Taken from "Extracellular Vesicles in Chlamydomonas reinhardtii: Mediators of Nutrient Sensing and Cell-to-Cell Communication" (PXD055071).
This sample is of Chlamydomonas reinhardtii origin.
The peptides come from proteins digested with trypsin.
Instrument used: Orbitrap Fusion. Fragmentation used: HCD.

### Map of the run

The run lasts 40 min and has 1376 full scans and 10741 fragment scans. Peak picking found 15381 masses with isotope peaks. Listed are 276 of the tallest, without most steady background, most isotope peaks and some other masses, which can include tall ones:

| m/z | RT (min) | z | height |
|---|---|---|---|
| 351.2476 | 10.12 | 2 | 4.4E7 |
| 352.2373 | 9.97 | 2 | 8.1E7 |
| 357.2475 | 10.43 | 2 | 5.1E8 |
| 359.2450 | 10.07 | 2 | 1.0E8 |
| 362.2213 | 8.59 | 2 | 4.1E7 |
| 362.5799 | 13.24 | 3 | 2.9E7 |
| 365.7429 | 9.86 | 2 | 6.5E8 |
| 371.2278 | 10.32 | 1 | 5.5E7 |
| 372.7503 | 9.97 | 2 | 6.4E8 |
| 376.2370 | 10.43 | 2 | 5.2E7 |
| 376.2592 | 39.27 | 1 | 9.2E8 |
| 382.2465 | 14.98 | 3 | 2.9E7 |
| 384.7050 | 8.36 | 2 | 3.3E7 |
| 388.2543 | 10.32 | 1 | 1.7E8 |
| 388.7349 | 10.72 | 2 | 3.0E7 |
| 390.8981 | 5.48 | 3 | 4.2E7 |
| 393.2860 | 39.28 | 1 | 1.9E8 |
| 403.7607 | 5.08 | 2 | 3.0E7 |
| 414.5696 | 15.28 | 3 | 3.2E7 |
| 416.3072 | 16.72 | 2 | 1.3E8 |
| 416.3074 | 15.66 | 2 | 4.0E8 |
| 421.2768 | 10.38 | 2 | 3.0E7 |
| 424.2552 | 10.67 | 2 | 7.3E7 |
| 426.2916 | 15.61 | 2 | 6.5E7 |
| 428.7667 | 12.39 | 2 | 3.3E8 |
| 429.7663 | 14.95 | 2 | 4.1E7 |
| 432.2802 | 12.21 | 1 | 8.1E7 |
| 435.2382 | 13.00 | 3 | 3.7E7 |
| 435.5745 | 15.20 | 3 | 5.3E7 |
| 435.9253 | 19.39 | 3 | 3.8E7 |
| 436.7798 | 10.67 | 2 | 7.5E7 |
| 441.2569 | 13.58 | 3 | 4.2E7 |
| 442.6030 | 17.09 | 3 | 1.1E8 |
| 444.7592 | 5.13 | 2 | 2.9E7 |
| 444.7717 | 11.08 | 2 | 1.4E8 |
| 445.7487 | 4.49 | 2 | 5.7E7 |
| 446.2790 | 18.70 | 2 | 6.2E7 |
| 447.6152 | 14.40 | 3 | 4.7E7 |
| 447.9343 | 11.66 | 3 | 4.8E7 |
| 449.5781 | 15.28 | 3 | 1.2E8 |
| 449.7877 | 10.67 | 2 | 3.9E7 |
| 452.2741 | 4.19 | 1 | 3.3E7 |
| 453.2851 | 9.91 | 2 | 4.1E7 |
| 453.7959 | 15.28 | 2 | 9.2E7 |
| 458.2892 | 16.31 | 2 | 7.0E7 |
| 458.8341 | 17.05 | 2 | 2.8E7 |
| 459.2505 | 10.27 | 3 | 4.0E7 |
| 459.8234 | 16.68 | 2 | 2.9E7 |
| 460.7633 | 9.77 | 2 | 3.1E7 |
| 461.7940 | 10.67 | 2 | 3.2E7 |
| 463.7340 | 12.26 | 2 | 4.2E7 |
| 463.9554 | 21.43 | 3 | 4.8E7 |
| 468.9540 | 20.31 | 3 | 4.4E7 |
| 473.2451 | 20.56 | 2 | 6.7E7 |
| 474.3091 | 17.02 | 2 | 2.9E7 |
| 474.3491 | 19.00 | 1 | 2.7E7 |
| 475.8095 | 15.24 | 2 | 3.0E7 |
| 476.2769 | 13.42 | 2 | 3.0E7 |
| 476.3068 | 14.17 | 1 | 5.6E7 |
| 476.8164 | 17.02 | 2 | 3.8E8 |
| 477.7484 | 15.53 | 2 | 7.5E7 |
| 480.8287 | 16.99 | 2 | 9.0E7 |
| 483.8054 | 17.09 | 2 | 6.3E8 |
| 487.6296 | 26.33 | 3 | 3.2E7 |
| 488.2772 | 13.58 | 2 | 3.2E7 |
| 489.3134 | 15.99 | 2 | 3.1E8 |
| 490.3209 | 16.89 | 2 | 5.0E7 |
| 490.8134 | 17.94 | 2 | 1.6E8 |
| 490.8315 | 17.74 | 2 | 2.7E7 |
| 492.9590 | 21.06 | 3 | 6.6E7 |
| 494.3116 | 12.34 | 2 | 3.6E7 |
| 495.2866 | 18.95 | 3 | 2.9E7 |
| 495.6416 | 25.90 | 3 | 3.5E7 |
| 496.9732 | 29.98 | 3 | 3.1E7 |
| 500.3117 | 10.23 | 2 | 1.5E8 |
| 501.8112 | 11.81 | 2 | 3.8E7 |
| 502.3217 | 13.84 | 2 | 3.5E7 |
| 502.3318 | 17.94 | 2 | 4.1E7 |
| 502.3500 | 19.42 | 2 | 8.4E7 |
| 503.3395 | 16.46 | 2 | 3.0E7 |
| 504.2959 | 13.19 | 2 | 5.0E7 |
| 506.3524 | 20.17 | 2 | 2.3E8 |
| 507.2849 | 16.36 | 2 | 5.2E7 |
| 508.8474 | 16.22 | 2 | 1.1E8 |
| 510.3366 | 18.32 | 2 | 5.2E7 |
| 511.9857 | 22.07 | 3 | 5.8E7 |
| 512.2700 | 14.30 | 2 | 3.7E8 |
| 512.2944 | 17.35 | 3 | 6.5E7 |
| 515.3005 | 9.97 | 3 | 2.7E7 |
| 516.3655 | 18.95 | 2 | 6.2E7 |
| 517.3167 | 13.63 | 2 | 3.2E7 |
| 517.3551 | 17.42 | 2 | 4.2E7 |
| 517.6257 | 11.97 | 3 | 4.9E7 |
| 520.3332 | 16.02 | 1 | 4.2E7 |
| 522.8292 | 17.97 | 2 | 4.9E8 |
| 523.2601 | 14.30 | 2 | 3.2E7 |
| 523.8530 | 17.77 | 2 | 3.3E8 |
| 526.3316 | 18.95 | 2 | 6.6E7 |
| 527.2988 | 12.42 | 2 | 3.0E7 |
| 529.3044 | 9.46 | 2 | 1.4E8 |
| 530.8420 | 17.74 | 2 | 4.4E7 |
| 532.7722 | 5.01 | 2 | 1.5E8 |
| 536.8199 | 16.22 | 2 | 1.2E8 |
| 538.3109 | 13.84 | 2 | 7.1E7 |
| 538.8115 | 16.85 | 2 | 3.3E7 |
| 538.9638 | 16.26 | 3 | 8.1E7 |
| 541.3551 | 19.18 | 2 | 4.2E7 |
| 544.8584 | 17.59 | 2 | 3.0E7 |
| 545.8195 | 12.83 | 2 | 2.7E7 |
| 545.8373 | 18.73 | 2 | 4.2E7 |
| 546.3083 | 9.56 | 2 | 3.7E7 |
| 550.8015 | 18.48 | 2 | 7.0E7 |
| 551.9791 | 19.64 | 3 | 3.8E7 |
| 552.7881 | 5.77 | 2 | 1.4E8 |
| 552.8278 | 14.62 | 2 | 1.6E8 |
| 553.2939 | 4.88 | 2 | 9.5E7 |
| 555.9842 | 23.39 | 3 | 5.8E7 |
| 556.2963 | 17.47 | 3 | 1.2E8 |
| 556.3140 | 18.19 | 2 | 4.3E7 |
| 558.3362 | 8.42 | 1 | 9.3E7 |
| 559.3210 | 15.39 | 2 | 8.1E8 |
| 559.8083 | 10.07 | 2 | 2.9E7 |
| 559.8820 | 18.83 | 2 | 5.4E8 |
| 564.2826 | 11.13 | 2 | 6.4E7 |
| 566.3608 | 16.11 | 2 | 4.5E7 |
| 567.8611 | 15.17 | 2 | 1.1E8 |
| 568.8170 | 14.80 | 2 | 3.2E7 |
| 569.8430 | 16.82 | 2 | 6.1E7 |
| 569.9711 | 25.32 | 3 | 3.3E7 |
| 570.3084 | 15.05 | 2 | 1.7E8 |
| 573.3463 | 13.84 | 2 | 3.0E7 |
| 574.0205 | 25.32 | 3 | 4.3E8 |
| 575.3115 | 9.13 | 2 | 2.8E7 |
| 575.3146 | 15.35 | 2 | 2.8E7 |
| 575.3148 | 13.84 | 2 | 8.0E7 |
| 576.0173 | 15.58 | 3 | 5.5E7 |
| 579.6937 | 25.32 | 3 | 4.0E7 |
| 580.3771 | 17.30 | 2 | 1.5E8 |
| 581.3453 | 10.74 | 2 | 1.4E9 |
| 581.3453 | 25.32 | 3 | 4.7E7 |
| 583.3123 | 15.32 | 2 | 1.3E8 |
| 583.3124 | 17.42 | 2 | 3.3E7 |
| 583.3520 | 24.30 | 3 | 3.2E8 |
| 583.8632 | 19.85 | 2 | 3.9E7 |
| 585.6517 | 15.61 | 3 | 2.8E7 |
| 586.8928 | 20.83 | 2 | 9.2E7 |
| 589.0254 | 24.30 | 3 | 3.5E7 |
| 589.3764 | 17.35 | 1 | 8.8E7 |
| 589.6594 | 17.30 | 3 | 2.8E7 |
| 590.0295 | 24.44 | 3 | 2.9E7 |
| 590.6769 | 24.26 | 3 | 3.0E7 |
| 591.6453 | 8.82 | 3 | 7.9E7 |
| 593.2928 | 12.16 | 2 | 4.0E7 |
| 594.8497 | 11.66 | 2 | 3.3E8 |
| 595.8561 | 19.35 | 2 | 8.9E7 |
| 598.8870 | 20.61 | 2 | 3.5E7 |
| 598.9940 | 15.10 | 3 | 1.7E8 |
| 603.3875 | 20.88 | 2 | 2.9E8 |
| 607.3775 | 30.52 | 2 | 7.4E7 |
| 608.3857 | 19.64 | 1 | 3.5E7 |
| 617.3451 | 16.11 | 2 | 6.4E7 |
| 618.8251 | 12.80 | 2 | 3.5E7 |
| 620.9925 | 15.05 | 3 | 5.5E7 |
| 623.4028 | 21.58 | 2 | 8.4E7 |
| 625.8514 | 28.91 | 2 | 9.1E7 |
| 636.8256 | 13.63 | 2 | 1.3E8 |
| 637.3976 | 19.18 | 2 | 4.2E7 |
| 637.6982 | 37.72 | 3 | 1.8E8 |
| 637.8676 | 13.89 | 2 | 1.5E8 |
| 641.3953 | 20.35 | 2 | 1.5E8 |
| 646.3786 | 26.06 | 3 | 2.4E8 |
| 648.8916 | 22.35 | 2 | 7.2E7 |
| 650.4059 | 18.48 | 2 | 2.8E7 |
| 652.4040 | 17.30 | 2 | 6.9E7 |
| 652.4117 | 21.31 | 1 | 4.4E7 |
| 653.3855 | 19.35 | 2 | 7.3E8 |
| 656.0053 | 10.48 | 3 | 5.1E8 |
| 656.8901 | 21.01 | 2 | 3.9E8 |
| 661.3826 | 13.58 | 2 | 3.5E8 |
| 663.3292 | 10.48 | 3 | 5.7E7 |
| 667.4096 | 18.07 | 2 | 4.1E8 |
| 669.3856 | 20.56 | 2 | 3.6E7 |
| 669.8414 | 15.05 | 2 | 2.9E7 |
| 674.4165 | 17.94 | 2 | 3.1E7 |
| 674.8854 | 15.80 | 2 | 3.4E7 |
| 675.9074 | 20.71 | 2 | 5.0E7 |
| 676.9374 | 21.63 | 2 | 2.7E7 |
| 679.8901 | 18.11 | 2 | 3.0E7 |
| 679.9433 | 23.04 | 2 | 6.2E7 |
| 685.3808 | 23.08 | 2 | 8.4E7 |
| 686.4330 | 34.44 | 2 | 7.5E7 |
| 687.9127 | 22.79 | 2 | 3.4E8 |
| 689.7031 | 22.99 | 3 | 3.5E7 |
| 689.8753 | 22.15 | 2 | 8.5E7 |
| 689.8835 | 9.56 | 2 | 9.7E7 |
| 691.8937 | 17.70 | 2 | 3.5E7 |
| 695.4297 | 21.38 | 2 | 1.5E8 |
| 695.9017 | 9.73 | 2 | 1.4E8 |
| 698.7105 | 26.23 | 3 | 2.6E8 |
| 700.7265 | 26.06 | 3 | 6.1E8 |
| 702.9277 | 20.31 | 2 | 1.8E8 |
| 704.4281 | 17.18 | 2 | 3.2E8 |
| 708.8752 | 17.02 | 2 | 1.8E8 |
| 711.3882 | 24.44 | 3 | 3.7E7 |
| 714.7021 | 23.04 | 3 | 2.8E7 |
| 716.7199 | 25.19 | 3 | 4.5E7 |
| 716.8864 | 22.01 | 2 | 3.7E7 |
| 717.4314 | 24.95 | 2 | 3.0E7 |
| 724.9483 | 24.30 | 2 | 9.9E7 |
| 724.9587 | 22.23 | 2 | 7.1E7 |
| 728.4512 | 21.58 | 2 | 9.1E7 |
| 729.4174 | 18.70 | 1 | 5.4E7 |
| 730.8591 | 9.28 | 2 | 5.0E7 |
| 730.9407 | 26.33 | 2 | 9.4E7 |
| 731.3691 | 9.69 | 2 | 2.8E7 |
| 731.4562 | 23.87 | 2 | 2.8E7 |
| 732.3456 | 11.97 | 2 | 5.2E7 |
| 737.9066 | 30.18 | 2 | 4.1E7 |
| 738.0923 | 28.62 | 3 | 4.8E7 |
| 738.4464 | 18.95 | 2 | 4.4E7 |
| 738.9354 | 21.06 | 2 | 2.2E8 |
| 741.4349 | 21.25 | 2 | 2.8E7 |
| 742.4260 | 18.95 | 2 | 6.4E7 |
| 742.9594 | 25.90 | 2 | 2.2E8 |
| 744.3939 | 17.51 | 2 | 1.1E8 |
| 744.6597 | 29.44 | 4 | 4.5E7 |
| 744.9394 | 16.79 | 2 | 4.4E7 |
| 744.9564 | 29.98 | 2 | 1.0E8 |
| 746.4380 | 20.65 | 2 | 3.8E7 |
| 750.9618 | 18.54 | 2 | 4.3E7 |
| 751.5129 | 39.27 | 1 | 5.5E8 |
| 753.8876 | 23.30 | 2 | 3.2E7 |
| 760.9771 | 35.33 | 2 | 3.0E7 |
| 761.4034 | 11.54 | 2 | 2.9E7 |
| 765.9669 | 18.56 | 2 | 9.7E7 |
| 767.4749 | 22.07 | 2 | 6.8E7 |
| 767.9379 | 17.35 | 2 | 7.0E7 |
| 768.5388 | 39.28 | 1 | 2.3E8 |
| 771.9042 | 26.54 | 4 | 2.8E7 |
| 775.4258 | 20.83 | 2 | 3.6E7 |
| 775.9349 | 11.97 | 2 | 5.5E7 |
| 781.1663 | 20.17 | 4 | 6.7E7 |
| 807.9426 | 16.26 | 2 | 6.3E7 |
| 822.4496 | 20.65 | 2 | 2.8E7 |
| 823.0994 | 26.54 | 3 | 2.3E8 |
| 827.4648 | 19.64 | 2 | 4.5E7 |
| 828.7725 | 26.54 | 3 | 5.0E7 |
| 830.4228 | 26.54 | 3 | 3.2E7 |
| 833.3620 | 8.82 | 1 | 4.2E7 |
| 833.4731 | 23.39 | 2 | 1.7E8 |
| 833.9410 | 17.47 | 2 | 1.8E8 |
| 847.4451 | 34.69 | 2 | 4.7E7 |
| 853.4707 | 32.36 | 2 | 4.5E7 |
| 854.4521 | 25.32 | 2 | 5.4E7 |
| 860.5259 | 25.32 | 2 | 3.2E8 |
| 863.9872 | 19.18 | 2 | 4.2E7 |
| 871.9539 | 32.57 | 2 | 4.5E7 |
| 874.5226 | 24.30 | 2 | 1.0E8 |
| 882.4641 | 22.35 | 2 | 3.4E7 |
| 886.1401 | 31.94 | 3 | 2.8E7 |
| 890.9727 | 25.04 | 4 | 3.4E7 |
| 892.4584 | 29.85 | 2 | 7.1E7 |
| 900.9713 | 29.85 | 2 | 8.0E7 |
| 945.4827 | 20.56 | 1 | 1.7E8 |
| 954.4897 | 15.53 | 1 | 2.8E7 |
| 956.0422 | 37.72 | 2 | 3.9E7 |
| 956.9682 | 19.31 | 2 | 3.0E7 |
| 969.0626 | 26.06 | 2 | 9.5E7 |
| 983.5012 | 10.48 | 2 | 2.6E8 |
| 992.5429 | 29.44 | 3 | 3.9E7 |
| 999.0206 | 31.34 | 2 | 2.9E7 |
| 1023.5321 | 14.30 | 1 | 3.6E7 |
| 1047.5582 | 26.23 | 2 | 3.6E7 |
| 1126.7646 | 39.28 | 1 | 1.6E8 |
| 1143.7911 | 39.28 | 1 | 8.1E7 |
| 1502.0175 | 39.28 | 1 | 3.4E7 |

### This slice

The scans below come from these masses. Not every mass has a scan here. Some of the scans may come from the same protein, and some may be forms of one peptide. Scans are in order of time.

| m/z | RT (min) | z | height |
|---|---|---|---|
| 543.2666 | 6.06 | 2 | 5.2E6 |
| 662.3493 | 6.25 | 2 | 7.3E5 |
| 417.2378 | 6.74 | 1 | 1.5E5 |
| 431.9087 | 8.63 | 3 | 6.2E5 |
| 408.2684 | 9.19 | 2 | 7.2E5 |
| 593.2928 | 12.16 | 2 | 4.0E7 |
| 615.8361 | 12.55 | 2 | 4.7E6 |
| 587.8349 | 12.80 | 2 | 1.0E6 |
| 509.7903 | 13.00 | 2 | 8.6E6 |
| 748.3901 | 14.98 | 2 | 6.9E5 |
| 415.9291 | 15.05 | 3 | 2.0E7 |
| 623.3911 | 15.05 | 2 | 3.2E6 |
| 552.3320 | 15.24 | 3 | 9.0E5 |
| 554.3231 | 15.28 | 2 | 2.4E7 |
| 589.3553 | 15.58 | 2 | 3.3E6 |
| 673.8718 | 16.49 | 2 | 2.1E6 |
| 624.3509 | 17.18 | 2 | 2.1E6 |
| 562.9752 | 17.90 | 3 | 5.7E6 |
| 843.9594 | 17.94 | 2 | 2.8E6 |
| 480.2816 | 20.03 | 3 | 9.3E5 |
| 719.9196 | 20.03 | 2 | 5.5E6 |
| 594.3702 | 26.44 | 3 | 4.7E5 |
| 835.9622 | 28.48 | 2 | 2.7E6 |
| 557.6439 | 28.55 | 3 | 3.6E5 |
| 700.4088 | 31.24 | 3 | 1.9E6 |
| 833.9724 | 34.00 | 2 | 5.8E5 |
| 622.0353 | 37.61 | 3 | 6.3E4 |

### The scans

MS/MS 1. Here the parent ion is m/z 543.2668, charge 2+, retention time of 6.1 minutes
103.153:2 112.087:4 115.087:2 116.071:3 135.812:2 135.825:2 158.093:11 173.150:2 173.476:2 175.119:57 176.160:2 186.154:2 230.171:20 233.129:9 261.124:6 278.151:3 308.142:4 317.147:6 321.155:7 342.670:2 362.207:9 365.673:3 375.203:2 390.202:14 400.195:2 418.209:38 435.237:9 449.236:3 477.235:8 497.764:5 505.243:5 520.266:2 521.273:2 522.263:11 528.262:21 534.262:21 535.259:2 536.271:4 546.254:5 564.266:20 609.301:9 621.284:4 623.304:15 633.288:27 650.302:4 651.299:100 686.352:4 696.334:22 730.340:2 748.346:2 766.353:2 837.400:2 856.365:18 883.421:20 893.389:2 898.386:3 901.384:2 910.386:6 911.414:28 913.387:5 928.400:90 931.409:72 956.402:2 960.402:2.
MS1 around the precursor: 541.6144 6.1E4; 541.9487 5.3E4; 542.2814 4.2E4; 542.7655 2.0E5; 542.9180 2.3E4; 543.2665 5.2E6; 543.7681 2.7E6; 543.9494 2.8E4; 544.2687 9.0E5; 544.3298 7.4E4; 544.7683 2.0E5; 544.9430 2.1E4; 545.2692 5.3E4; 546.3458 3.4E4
Peak identities:
y1: 175.12
y3: 435.24
y5: 609.30
y6: 696.33
b1: 390.20
b2: 477.24
b3: 564.27
b4: 651.30
b5: 748.35
b6: 911.41
y1-NH3: 158.09
y2-NH3: 321.16
y3-NH3: 418.21
y4-NH3: 505.24
b3-H2O: 546.25
b4-H2O: 633.29
b5-H2O: 730.34
a1: 362.21
a2: 449.24
a3: 536.27
a4: 623.30
a6: 883.42
parent-H2O²⁺: 534.26
int(PY-CO): 233.13
int(PY): 261.12
Imm-R-NH3: 112.09
cleaved tag: 230.17
Best match: (+229.16)-C(+57.02)SSSPYR
Conf.: high, 99%

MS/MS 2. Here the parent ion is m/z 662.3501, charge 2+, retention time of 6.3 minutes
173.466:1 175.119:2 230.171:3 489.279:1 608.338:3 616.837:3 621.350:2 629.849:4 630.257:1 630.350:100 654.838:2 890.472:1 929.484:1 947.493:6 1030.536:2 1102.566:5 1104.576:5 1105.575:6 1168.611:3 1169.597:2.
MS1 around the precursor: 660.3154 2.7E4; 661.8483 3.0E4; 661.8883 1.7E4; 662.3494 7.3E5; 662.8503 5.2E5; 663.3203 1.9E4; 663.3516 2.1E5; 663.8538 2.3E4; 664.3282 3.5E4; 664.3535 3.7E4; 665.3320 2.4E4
Peak identities:
y1: 175.12
y5: 489.28
y10: 890.47
y11: 947.49
y11-H2O: 929.48
parent-CH4SO²⁺: 630.35
cleaved tag: 230.17
Best match: (+229.16)-M(+15.99)GGAATTGTVGR
Conf.: fairly high, 90%

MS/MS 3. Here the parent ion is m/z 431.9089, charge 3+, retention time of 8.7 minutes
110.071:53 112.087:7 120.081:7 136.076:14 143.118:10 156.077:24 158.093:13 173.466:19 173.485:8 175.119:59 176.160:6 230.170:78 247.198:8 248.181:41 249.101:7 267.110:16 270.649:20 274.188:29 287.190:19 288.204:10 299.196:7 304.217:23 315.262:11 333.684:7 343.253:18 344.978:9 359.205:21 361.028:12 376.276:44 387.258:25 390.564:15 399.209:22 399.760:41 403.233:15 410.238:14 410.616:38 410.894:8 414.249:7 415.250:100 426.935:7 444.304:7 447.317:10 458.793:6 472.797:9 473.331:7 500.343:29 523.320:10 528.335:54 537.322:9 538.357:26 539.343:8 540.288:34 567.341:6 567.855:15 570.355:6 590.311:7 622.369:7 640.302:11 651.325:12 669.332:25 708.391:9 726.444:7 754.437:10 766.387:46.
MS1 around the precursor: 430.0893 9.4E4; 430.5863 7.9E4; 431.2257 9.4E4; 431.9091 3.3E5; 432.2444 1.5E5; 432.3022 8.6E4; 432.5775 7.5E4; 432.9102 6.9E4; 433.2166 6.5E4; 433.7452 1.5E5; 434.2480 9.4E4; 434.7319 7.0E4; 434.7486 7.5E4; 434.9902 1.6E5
Peak identities:
y1: 175.12
y2: 274.19
y3: 403.23
y4: 540.29
y4²⁺: 270.65
y5: 669.33
y6: 766.39
b1: 287.19
b2: 415.25
b3: 528.34
b5: 754.44
y1-NH3: 158.09
y5-H2O: 651.33
a2: 387.26
a3: 500.34
int(EH-H2O): 249.10
int(EH): 267.11
Imm-H: 110.07
Imm-R-NH3: 112.09
cleaved tag: 230.17
Best match: (+229.16)-GQLPEHEVR
Conf.: high, 99%

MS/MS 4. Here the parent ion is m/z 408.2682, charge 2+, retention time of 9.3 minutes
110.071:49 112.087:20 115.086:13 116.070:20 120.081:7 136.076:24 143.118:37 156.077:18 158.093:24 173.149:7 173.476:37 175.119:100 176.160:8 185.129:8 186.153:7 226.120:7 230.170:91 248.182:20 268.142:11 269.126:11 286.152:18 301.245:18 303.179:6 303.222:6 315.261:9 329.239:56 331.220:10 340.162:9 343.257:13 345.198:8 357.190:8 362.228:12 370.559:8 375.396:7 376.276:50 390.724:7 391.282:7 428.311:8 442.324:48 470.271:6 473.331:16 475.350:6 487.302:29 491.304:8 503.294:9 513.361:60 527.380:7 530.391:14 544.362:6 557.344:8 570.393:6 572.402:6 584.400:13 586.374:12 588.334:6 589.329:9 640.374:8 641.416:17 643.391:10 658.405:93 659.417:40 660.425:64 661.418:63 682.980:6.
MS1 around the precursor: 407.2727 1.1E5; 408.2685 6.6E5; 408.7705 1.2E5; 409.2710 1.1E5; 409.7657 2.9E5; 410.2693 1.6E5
Peak identities: -
Best match: no peptide assigned

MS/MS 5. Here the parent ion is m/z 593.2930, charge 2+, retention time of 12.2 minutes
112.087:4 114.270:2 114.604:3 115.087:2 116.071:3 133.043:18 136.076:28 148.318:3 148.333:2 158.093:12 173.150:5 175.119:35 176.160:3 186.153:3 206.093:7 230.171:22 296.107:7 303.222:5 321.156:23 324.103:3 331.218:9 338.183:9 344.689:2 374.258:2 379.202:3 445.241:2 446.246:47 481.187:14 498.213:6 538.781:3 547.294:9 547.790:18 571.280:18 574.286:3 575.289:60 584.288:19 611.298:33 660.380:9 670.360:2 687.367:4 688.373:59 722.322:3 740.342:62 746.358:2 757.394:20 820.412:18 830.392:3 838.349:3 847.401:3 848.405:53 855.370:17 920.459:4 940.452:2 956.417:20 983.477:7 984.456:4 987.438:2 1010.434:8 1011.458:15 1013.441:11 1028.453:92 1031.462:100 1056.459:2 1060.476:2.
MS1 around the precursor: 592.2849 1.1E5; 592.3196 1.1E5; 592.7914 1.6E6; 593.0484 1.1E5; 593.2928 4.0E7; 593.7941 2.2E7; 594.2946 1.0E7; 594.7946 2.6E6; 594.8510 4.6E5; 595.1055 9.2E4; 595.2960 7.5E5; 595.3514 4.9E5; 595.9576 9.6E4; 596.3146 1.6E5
Peak identities:
y1: 175.12
y2: 338.18
y3: 498.21
y4: 611.30
y5: 740.34
y6: 855.37
b1: 331.22
b2: 446.25
b3: 575.29
b4: 688.37
b5: 848.41
b6: 1011.46
y1-NH3: 158.09
y2-NH3: 321.16
y3-NH3: 481.19
y6-NH3: 838.35
b4-H2O: 670.36
b5-H2O: 830.39
a1: 303.22
a3: 547.29
a4: 660.38
a5: 820.41
a6: 983.48
parent-H2O²⁺: 584.29
int(C(+57.02)Y-CO): 296.11
int(C(+57.02)Y): 324.10
Imm-R-NH3: 112.09
Imm-C(cam): 133.04
Imm-Y: 136.08
cleaved tag: 230.17
Best match: (+229.16)-TDELC(+57.02)YR
Conf.: high, 99%

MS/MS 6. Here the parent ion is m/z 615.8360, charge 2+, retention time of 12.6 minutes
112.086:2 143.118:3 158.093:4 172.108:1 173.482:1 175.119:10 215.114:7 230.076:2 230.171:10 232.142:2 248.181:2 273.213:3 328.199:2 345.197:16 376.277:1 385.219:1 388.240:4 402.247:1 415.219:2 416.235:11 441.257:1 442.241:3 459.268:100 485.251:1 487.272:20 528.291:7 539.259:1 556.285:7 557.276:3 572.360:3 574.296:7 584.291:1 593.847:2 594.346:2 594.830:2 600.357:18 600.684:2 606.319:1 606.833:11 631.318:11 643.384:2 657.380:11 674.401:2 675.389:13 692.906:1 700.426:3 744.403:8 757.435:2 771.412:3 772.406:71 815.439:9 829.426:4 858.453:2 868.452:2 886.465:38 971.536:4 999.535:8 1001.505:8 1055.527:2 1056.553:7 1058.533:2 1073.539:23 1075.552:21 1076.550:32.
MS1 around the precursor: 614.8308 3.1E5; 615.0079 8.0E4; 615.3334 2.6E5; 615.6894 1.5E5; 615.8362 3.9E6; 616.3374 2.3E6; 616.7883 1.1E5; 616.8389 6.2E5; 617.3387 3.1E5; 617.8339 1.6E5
Peak identities:
y1: 175.12
y2: 232.14
y4: 402.25
y5: 459.27
y6: 574.30
y7: 631.32
y8: 744.40
y9: 815.44
b1: 345.20
b2: 416.24
b3: 487.27
b4: 600.36
b5: 657.38
b6: 772.41
b7: 829.43
b9: 999.54
b10: 1056.55
y1-NH3: 158.09
y2-NH3: 215.11
y3-NH3: 328.20
y4-NH3: 385.22
y5-NH3: 442.24
a2: 388.24
a4: 572.36
a9: 971.54
parent-H2O²⁺: 606.83
int(GN(+0.98)G): 230.08
Imm-R-NH3: 112.09
cleaved tag: 230.17
Best match: (+229.16)-DAALGN(+0.98)GGLGR
Conf.: high, 99%

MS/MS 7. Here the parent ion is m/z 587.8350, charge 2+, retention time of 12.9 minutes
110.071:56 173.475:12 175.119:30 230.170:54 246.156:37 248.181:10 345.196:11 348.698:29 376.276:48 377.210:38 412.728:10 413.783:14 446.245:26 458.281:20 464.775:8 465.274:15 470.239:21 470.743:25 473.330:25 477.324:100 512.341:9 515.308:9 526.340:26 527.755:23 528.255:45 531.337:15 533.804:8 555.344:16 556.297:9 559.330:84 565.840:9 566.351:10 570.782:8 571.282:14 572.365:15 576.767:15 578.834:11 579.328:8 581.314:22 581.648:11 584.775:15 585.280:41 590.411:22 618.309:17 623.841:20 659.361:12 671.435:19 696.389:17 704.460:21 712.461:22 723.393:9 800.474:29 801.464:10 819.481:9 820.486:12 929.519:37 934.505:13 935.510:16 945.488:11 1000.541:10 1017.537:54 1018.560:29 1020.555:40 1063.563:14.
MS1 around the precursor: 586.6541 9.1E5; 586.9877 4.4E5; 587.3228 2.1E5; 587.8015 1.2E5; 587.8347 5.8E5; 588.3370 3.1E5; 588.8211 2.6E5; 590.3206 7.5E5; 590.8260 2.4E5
Peak identities:
y1: 175.12
y2: 246.16
b4: 572.37
b5: 671.44
b6: 800.47
b7: 929.52
b8: 1000.54
parent-H2O²⁺: 578.83
parent-NH3²⁺: 579.33
cleaved tag: 230.17
Best match: (+229.16)-GIATVEEAR
Conf.: fairly high, 90%
Likely interfering peptide: (+229.16)-DTLHGADDNITK(+229.16)/3 at m/z 586.65, with y1 376.28, b2 446.25, y2 477.32, b3 559.33, y3 590.41, b4 696.39, y5 819.48, y6 934.51

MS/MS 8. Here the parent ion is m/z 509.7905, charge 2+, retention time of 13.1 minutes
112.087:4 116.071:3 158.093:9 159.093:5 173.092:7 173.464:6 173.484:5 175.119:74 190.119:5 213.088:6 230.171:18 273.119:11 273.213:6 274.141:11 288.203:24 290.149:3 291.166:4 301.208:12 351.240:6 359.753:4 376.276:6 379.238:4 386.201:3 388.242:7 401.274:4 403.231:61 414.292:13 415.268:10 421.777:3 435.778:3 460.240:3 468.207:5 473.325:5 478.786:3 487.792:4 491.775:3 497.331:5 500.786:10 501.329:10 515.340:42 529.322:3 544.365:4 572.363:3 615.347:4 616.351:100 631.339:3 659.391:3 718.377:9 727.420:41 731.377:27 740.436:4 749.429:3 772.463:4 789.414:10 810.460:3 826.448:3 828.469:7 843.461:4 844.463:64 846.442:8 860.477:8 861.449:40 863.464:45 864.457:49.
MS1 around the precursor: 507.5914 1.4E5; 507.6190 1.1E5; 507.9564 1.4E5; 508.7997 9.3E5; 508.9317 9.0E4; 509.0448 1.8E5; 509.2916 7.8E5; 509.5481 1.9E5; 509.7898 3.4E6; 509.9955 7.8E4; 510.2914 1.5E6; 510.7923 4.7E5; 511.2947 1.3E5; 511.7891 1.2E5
Peak identities:
y1: 175.12
y2: 288.20
y3: 403.23
y5: 631.34
b2: 388.24
b3: 501.33
b4: 616.35
b5: 731.38
b6: 844.46
y1-NH3: 158.09
y3-NH3: 386.20
b6-H2O: 826.45
a3: 473.33
parent-H2O²⁺: 500.79
Imm-R-NH3: 112.09
cleaved tag: 230.17
Best match: (+229.16)-GTIDDLR
Conf.: very low, 30%

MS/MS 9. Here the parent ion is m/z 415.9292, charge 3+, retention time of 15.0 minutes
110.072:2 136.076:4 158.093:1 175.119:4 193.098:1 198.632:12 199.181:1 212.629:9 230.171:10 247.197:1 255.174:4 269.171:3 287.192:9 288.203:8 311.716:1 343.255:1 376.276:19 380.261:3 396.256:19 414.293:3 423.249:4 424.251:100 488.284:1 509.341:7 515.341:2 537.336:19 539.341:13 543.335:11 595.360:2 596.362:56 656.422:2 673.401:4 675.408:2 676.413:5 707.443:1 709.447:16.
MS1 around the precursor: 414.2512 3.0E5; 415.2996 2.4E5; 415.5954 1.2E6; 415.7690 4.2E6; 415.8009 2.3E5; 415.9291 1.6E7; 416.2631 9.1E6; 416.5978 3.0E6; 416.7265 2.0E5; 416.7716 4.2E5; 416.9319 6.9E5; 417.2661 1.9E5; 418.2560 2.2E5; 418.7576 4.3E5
Peak identities:
y1: 376.28
y2: 539.34
y3: 596.36
y4: 709.45
b1: 287.19
b2: 424.25
b2²⁺: 212.63
b3: 537.34
b3²⁺: 269.17
b5: 707.44
a2: 396.26
a3: 509.34
Imm-H: 110.07
Imm-Y: 136.08
cleaved tag: 230.17
Best match: (+229.16)-GHILGYK(+229.16)
Conf.: high, 99%

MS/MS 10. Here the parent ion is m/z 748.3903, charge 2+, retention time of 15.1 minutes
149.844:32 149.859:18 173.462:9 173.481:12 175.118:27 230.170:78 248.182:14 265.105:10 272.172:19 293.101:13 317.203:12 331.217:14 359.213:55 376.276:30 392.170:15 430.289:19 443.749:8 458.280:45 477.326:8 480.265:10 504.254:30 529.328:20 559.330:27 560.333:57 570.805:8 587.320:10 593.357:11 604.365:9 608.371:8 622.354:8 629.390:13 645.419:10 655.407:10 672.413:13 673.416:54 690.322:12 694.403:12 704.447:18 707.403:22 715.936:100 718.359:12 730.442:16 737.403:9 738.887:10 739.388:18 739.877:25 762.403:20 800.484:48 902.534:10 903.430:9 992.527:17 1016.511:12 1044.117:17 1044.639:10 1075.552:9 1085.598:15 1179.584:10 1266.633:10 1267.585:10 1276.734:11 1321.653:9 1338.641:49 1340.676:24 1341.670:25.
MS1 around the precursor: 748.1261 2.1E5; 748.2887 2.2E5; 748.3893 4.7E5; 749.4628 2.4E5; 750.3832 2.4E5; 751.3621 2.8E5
Peak identities:
y1: 175.12
y5: 504.25
y7: 690.32
y9: 903.43
y10: 1016.51
y11: 1179.58
b1: 317.20
b2: 480.27
b3: 593.36
b4: 707.40
b7: 992.53
b11: 1321.65
parent-H2O²⁺: 739.39
parent-NH3²⁺: 739.88
cleaved tag: 230.17
Best match: (+229.16)-SYLNVADNSGAR
Conf.: high, 99%

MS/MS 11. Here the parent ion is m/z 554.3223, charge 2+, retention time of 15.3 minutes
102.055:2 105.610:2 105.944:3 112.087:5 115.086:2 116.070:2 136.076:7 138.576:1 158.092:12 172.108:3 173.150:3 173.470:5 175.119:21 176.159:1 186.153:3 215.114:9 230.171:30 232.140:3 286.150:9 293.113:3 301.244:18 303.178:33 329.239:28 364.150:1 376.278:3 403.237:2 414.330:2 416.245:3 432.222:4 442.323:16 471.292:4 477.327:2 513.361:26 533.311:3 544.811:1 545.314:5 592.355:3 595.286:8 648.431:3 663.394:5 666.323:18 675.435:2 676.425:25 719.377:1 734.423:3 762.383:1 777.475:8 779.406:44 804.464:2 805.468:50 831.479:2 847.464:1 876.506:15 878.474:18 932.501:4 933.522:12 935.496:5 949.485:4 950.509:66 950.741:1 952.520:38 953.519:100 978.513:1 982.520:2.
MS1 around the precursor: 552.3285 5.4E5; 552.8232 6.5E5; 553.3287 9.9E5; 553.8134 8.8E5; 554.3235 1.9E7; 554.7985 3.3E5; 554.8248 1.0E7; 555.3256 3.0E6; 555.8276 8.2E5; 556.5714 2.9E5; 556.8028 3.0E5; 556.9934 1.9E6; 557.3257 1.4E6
Peak identities:
y1: 175.12
y2: 232.14
y3: 303.18
y4: 432.22
y5: 595.29
y6: 666.32
y7: 779.41
b1: 329.24
b2: 442.32
b3: 513.36
b4: 676.43
b5: 805.47
b6: 876.51
b7: 933.52
y1-NH3: 158.09
y2-NH3: 215.11
y3-NH3: 286.15
y7-NH3: 762.38
a1: 301.24
a2: 414.33
a4: 648.43
a5: 777.48
parent-H2O²⁺: 545.31
int(YE): 293.11
int(AYE): 364.15
Imm-E: 102.06
Imm-R-NH3: 112.09
Imm-Y: 136.08
cleaved tag: 230.17
Best match: (+229.16)-VLAYEAGR
Conf.: high, 99%

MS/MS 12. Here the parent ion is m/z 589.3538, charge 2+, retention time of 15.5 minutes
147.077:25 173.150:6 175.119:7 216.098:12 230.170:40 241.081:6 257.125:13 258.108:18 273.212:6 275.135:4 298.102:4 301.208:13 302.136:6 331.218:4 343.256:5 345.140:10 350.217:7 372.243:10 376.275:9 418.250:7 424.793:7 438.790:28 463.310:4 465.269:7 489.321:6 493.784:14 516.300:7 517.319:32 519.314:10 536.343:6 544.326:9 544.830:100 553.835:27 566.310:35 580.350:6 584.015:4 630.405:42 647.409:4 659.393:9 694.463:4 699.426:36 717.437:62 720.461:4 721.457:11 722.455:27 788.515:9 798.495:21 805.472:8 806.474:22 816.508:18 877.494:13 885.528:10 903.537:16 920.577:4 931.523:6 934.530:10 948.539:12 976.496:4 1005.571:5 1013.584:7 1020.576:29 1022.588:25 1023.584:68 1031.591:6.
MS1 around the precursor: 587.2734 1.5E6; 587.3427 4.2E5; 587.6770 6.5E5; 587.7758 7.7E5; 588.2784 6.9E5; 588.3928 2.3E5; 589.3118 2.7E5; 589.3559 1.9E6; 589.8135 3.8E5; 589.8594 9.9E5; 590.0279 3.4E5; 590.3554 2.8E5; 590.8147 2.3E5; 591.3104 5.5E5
Peak identities:
y3: 302.14
y4: 659.39
y6: 877.49
b1: 301.21
b2: 372.24
b3: 519.31
b4²⁺: 438.79
b6²⁺: 544.83
a1: 273.21
parent-H2O²⁺: 580.35
cleaved tag: 230.17
Best match: (+229.16)-AAFK(+229.16)PDA
Conf.: fairly high, 85%

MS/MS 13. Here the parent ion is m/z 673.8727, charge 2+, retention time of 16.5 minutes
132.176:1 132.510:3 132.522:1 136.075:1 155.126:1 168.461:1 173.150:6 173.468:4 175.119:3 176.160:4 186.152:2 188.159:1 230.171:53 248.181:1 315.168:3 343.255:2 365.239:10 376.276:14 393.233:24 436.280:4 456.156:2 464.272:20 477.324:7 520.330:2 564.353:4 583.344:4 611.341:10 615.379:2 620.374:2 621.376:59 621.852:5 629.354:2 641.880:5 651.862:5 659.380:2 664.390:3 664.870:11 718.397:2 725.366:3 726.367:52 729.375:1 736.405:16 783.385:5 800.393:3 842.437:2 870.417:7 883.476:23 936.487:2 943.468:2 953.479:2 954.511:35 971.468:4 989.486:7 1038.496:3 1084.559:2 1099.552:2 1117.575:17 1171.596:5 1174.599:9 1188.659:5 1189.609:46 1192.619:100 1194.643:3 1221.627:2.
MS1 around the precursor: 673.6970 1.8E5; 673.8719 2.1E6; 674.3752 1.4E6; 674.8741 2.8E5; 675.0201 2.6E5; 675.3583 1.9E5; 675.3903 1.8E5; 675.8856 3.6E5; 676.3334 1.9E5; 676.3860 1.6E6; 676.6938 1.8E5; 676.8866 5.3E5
Peak identities:
y1: 376.28
y2: 477.32
y3: 564.35
y4: 621.38
y5: 736.41
y6: 883.48
y7: 954.51
b1: 393.23
b2: 464.27
b3: 611.34
b4: 726.37
b5: 783.39
b6: 870.42
b7: 971.47
y5-H2O: 718.40
a1: 365.24
a2: 436.28
a3: 583.34
a7: 943.47
parent-H2O²⁺: 664.87
Imm-Y: 136.08
cleaved tag: 230.17
Best match: (+229.16)-YAFDGSTK(+229.16)
Conf.: high, 99%

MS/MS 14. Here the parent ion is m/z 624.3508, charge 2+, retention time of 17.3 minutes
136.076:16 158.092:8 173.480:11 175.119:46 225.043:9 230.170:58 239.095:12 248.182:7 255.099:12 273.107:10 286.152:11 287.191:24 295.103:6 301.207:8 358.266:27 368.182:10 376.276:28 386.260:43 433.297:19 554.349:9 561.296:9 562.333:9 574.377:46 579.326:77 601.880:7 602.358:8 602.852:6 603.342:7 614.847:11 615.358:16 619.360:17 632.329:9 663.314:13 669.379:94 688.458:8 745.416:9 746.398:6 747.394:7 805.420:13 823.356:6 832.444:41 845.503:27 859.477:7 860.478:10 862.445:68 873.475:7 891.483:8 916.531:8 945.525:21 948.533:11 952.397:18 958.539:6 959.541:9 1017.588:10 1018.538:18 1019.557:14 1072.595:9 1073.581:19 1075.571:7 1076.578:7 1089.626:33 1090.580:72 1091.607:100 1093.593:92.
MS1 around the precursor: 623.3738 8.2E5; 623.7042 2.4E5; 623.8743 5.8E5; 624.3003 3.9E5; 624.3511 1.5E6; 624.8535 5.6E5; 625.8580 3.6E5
Peak identities:
y1: 175.12
y4: 579.33
y7: 862.45
b1: 287.19
b2: 386.26
b4: 554.35
b5: 669.38
b6: 832.44
b7: 945.53
b8: 1073.58
y1-NH3: 158.09
y2-NH3: 286.15
a2: 358.27
Imm-Y: 136.08
cleaved tag: 230.17
Best match: (+229.16)-GVPADYLQR
Conf.: high, 99%

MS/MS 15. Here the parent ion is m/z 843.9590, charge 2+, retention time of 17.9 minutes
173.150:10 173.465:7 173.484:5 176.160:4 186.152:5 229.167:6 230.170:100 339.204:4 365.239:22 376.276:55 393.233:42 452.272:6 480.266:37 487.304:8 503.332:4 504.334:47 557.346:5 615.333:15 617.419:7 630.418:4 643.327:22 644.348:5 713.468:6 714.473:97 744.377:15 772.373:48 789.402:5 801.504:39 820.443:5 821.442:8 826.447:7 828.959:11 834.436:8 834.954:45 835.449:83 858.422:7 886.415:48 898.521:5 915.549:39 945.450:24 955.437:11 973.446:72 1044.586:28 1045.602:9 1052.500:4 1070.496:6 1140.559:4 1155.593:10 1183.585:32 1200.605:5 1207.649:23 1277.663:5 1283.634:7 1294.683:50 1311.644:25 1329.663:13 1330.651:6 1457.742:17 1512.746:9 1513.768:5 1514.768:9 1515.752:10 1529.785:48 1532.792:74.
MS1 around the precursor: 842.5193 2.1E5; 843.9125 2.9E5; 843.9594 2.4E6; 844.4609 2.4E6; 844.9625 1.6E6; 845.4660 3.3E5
Peak identities:
y1: 376.28
y2: 504.33
y3: 617.42
y4: 714.47
y5: 801.50
y6: 915.55
y7: 1044.59
y8: 1207.65
y9: 1294.68
b1: 393.23
b2: 480.27
b3: 643.33
b4: 772.37
b5: 886.42
b6: 973.45
b7: 1070.50
b8: 1183.59
b9: 1311.64
y2-NH3: 487.30
y6-NH3: 898.52
y9-NH3: 1277.66
b6-H2O: 955.44
a1: 365.24
a2: 452.27
a3: 615.33
a4: 744.38
a5: 858.42
a6: 945.45
a8: 1155.59
parent-H2O²⁺: 834.95
parent-NH3²⁺: 835.45
int(PIQ): 339.20
cleaved tag: 230.17
Best match: (+229.16)-YSYENSPIQK(+229.16)
Conf.: high, 99%

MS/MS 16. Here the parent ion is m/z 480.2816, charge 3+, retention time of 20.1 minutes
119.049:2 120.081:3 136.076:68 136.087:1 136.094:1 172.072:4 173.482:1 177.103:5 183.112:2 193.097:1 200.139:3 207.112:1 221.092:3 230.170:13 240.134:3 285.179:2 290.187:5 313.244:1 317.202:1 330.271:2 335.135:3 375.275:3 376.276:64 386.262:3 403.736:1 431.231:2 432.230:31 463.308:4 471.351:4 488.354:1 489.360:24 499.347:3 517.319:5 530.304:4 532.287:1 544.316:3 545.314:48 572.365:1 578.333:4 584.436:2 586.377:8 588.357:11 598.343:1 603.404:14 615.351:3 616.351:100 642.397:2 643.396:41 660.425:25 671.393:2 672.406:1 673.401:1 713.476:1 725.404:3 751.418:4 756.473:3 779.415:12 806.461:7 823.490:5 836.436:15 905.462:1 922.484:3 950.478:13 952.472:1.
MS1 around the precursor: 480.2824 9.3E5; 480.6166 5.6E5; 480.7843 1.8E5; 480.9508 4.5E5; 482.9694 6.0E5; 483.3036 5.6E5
Peak identities:
y1: 376.28
y2: 489.36
y3: 603.40
y4: 660.43
y5: 823.49
b1: 317.20
b2: 432.23
b3: 545.31
b4: 616.35
b5: 779.42
b6: 836.44
b7: 950.48
y2-H2O: 471.35
y3-NH3: 586.38
y4-NH3: 643.40
y5-NH3: 806.46
y5-NH3²⁺: 403.74
b4-H2O: 598.34
a3: 517.32
a4: 588.36
a5: 751.42
a7: 922.48
int(GN): 172.07
int(YG-CO): 193.10
int(YG): 221.09
int(YGN): 335.14
Imm-Y: 136.08
cleaved tag: 230.17
Best match: (+229.16)-SDLAYGNLK(+229.16)
Conf.: high, 99%

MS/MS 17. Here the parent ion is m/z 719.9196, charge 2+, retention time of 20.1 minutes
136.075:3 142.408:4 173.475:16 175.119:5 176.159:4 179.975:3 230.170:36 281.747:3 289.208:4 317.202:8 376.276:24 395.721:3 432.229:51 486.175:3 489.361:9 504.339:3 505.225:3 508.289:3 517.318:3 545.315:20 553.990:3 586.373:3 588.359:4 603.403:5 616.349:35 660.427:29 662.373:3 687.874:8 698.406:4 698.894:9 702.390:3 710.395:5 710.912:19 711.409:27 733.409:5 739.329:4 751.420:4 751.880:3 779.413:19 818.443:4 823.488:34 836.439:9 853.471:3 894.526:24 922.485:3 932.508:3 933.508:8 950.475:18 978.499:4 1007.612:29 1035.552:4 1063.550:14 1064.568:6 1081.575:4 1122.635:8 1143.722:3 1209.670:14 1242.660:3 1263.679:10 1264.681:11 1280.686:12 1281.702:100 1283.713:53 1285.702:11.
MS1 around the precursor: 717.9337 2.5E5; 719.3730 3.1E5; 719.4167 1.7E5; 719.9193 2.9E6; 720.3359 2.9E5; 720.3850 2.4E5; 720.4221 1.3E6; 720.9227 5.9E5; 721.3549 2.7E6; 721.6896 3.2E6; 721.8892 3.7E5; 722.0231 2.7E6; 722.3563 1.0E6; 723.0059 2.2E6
Same neutral mass as scan 16, in a different charge state and at about the same time. Shared peaks include that scan's b5, b6, b7, y1, y2, y3, y4 and y5.
Peak identities:
y1: 376.28
y2: 489.36
y3: 603.40
y4: 660.43
y5: 823.49
y6: 894.53
y7: 1007.61
y8: 1122.64
b1: 317.20
b2: 432.23
b3: 545.32
b4: 616.35
b5: 779.41
b6: 836.44
b7: 950.48
b8: 1063.55
y3-NH3: 586.37
a1: 289.21
a3: 517.32
a4: 588.36
a5: 751.42
a7: 922.49
parent-H2O²⁺: 710.91
parent-NH3²⁺: 711.41
Imm-Y: 136.08
cleaved tag: 230.17
Best match: (+229.16)-SDLAYGNLK(+229.16)
Conf.: high, 99%

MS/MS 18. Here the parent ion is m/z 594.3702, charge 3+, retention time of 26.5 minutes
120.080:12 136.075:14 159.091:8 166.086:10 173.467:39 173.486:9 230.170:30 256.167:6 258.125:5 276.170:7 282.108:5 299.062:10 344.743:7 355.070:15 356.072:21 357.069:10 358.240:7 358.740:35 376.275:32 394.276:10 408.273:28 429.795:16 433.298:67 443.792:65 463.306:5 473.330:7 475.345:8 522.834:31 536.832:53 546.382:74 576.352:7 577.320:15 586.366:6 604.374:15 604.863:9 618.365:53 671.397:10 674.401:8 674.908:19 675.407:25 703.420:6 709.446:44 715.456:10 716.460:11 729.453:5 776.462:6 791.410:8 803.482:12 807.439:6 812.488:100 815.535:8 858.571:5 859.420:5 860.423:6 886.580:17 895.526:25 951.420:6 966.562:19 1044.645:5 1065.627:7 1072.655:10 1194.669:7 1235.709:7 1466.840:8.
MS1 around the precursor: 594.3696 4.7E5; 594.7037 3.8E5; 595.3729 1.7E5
Peak identities:
y1: 376.28
y2: 433.30
y3: 546.38
y4: 709.45
y5: 895.53
y6: 966.56
y7: 1065.63
y8: 1194.67
b2²⁺: 358.74
b3: 815.54
b3²⁺: 408.27
b4: 886.58
b4²⁺: 443.79
b5: 1072.66
b5²⁺: 536.83
b6: 1235.71
b6²⁺: 618.37
b7²⁺: 674.91
b8²⁺: 703.42
int(AW): 258.13
Imm-Y: 136.08
Imm-W: 159.09
cleaved tag: 230.17
b7²⁺ iso1: 675.41
Best match: (+229.16)-K(+229.16)EVAWYLGK(+229.16)
Conf.: high, 99%

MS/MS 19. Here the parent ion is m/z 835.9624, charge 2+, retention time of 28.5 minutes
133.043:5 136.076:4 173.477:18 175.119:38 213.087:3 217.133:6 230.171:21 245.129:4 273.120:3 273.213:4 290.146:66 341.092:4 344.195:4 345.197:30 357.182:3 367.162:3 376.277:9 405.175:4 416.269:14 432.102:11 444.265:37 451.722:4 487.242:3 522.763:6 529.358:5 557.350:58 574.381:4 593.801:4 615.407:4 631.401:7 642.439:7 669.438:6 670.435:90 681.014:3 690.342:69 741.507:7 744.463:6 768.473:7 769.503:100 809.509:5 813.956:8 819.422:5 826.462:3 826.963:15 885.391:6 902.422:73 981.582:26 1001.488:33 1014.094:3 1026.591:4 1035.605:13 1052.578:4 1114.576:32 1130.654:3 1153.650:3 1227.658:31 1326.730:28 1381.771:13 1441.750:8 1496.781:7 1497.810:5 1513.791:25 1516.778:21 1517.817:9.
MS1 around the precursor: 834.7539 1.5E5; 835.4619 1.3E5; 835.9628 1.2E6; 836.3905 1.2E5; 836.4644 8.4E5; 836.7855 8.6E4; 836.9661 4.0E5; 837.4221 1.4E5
Peak identities:
y1: 175.12
y2: 290.15
y3: 405.18
y6: 690.34
y8: 902.42
y9: 1001.49
y10: 1114.58
y11: 1227.66
y12: 1326.73
b1: 345.20
b2: 444.27
b3: 557.35
b4: 670.44
b5: 769.50
b7: 981.58
b11: 1381.77
y2-NH3: 273.12
y8-NH3: 885.39
a2: 416.27
a3: 529.36
a4: 642.44
a5: 741.51
parent-H2O²⁺: 826.96
int(PD): 213.09
cleaved tag: 230.17
Best match: (+229.16)-DVLLVPDATLDDR
Conf.: high, 99%

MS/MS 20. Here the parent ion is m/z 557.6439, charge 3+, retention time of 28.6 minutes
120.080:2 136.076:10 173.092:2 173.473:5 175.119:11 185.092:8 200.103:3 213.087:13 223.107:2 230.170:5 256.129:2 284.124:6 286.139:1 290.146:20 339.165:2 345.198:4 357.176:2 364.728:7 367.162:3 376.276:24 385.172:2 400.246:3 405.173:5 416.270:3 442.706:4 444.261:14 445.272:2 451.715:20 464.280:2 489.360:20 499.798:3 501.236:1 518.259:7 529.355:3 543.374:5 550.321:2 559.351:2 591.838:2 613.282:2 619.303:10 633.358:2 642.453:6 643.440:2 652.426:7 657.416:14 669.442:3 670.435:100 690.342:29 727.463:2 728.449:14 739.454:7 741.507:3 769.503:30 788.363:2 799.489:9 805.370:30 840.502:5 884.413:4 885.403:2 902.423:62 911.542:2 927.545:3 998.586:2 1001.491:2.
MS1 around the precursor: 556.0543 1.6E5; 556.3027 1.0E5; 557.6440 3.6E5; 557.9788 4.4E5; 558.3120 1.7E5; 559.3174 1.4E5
The same neutral mass as scan 19, in a different charge state and at about the same time. The peaks in common include that scan's b4, b5, y1, y2, y3, y6, y8 and y9.
Peak identities:
y1: 175.12
y2: 290.15
y3: 405.17
y4: 518.26
y5: 619.30
y6: 690.34
y7: 805.37
y8: 902.42
y8²⁺: 451.72
y9: 1001.49
b1: 345.20
b4: 670.44
b5: 769.50
y4-NH3: 501.24
y8-H2O: 884.41
y8-NH3: 885.40
y8-H2O²⁺: 442.71
b4-H2O: 652.43
a2: 416.27
a3: 529.36
a5: 741.51
int(AT): 173.09
int(PD-CO): 185.09
int(PD): 213.09
int(PDA): 284.12
int(PDAT): 385.17
int(PDATLD): 613.28
cleaved tag: 230.17
Best match: (+229.16)-DVLLVPDATLDDR
Conf.: high, 99%

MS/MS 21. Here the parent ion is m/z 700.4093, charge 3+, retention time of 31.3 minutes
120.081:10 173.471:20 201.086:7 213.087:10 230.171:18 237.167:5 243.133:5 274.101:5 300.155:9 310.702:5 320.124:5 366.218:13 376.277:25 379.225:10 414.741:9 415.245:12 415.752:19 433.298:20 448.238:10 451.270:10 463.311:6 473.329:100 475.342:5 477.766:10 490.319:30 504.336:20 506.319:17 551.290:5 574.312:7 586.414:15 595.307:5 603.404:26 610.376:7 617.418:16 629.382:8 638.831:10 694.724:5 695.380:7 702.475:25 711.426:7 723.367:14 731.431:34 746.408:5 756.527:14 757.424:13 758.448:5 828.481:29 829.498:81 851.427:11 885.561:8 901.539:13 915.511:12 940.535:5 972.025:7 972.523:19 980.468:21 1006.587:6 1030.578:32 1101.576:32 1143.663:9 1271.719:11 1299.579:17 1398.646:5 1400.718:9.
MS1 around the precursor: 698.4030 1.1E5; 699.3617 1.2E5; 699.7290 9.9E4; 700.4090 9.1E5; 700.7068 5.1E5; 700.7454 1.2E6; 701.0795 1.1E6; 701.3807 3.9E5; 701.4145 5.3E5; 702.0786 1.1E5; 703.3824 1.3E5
Peak identities:
y1: 376.28
y2: 473.33
y2²⁺: 237.17
y3: 586.41
y5: 756.53
y6: 885.56
b4: 629.38
b6: 828.48
b7: 915.51
b8: 972.52
b9: 1101.58
b12: 1400.72
int(SGE): 274.10
int(GEL): 300.16
cleaved tag: 230.17
Best match: (+229.16)-LATNQASGELEGLLPK(+229.16)
Conf.: high, 99%

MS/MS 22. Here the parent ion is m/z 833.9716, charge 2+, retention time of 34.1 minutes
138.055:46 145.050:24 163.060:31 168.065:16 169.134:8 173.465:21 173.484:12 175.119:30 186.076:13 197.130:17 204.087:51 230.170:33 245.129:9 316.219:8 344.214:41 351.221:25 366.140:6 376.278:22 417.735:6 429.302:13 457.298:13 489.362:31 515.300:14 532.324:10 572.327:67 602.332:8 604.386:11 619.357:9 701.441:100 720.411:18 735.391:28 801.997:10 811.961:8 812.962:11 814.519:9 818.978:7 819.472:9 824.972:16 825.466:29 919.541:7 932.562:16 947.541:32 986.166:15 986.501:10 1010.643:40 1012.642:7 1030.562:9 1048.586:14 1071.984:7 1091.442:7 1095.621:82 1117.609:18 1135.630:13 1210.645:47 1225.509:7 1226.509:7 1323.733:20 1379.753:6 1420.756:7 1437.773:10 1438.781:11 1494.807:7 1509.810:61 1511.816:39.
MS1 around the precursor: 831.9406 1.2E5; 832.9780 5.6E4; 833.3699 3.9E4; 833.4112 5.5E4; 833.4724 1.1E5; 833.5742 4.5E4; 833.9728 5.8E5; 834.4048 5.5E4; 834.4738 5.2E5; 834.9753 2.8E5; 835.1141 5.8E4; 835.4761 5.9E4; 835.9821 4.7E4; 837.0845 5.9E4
Peak identities:
y1: 175.12
y4: 532.32
y5: 619.36
y6: 720.41
y8: 932.56
y9: 1095.62
y10: 1210.65
y11: 1323.73
b1: 344.21
b2: 457.30
b3: 572.33
b4: 735.39
b6: 947.54
b7: 1048.59
b8: 1135.63
b10: 1379.75
y4-NH3: 515.30
y5-NH3: 602.33
b8-H2O: 1117.61
a1: 316.22
a2: 429.30
a6: 919.54
parent-H2O²⁺: 824.97
parent-NH3²⁺: 825.47
int(PF): 245.13
cleaved tag: 230.17
Best match: (+229.16)-NIDYVLTSPFLR
Conf.: high, 99%

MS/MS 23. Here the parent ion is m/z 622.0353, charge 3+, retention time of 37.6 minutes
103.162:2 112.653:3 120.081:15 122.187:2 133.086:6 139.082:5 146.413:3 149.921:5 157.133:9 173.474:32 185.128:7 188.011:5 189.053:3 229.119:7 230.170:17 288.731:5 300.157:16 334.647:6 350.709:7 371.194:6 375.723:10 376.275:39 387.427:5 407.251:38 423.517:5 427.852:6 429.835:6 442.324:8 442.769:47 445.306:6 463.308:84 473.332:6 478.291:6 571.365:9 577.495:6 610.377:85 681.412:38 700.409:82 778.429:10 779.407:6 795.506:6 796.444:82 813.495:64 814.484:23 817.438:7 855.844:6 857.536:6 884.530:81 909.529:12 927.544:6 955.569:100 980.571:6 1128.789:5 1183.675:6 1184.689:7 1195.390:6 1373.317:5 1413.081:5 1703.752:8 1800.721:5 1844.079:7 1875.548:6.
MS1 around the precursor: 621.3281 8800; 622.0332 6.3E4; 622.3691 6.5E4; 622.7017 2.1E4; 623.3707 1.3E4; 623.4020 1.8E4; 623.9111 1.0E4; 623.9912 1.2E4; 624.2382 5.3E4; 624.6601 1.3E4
Peak identities:
y1: 376.28
y2: 463.31
y3: 610.38
y4: 681.41
y5: 796.44
y6: 909.53
y7: 980.57
b2: 442.32
b3: 571.37
b4: 700.41
b5: 813.50
b6: 884.53
b7: 955.57
b9: 1183.68
y5-H2O: 778.43
y5-NH3: 779.41
int(LA-CO): 157.13
int(LA): 185.13
int(ID): 229.12
int(AID): 300.16
int(AAID): 371.19
Imm-F: 120.08
cleaved tag: 230.17
Best match: (+229.16)-VLEELAAIDAFSK(+229.16)
Conf.: high, 99%

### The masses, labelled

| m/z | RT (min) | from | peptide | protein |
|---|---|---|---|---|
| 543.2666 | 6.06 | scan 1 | (+229.16)-C(+57.02)SSSPYR | Pherophorin domain-containing protein (A0A2K3DFJ2) |
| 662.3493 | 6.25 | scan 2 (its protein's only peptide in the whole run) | (+229.16)-M(+15.99)GGAATTGTVGR | LciC (rests on one peptide) |
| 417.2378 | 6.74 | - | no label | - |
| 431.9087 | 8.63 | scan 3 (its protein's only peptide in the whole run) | (+229.16)-GQLPEHEVR | Protein kinase domain-containing protein (A0A2K3D4S2) (rests on one peptide) |
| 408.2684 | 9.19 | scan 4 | no label | - |
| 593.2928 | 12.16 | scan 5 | (+229.16)-TDELC(+57.02)YR | Pherophorin domain-containing protein (A0A2K3DFJ2) |
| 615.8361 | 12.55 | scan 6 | (+229.16)-DAALGN(+0.98)GGLGR | PHOA |
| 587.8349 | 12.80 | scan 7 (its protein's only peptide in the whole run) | (+229.16)-GIATVEEAR | Uncharacterized protein (A8HSU1) (rests on one peptide) |
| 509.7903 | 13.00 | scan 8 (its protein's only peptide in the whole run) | (+229.16)-GTIDDLR (only a guess) | Uncharacterized protein (A0A2K3D457), if the peptide is right (rests on one peptide) |
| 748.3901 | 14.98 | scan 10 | (+229.16)-SYLNVADNSGAR | rpl14 |
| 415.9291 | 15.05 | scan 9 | (+229.16)-GHILGYK(+229.16) | Uncharacterized protein (A8I0Y2) |
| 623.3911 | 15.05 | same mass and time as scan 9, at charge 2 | (+229.16)-GHILGYK(+229.16) | Uncharacterized protein (A8I0Y2) |
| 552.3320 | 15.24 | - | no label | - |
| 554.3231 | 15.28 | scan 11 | (+229.16)-VLAYEAGR | Uncharacterized protein (A0A2K3DQI2) |
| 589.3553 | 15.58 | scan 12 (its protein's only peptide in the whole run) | (+229.16)-AAFK(+229.16)PDA | Uncharacterized protein (A8JBE2) (rests on one peptide) |
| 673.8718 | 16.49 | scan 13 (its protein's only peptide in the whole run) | (+229.16)-YAFDGSTK(+229.16) | Peptidase M11 gametolysin domain-containing protein (A0A2K3D1D8) (rests on one peptide) |
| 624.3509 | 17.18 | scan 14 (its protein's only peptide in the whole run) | (+229.16)-GVPADYLQR | phenylalanine--tRNA ligase (A8J168) (rests on one peptide) |
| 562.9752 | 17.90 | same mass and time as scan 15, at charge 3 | (+229.16)-YSYENSPIQK(+229.16) | Uncharacterized protein (A0A2K3DQI2) |
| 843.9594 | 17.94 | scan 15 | (+229.16)-YSYENSPIQK(+229.16) | Uncharacterized protein (A0A2K3DQI2) |
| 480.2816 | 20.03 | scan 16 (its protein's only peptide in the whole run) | (+229.16)-SDLAYGNLK(+229.16) | rpoA (rests on one peptide) |
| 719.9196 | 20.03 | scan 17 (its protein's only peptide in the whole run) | (+229.16)-SDLAYGNLK(+229.16) | rpoA (rests on one peptide) |
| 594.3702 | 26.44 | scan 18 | (+229.16)-K(+229.16)EVAWYLGK(+229.16) | Uncharacterized protein (A8I0Y2) |
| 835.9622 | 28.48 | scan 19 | (+229.16)-DVLLVPDATLDDR | Protein kinase domain-containing protein (A0A2K3E3D1) |
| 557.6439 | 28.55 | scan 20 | (+229.16)-DVLLVPDATLDDR | Protein kinase domain-containing protein (A0A2K3E3D1) |
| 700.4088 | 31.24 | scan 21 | (+229.16)-LATNQASGELEGLLPK(+229.16) | Protein kinase domain-containing protein (A0A2K3E3D1) |
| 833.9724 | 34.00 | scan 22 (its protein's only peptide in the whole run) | (+229.16)-NIDYVLTSPFLR | Phosphoglycerate mutase-like protein (A0A2K3DWR3) (rests on one peptide) |
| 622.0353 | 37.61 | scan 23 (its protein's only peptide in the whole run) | (+229.16)-VLEELAAIDAFSK(+229.16) | Vacuolar protein sorting-associated protein 35 (A0A2K3E6N4) (rests on one peptide) |

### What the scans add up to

- Scans 1 and 5: 2 peptides of Pherophorin domain-containing protein (CHLRE_09g409901v5, A0A2K3DFJ2). These scans cover residues 74-80 and 91-97 of its 313 residues.
- Scans 9 and 18: 2 peptides of Uncharacterized protein (CHLRE_10g459250v5, A8I0Y2). These scans cover residues 12-18 and 40-48 of its 108 residues.
- Scans 11 and 15: 2 peptides of Uncharacterized protein (CHLRE_06g294950v5, A0A2K3DQI2). These scans cover residues 279-286 and 317-326 of its 374 residues.
- Scans 19, 20 and 21: 2 peptides of Protein kinase domain-containing protein (CHLRE_02g117050v5, A0A2K3E3D1). These scans cover residues 608-620 and 813-828 of its 1539 residues.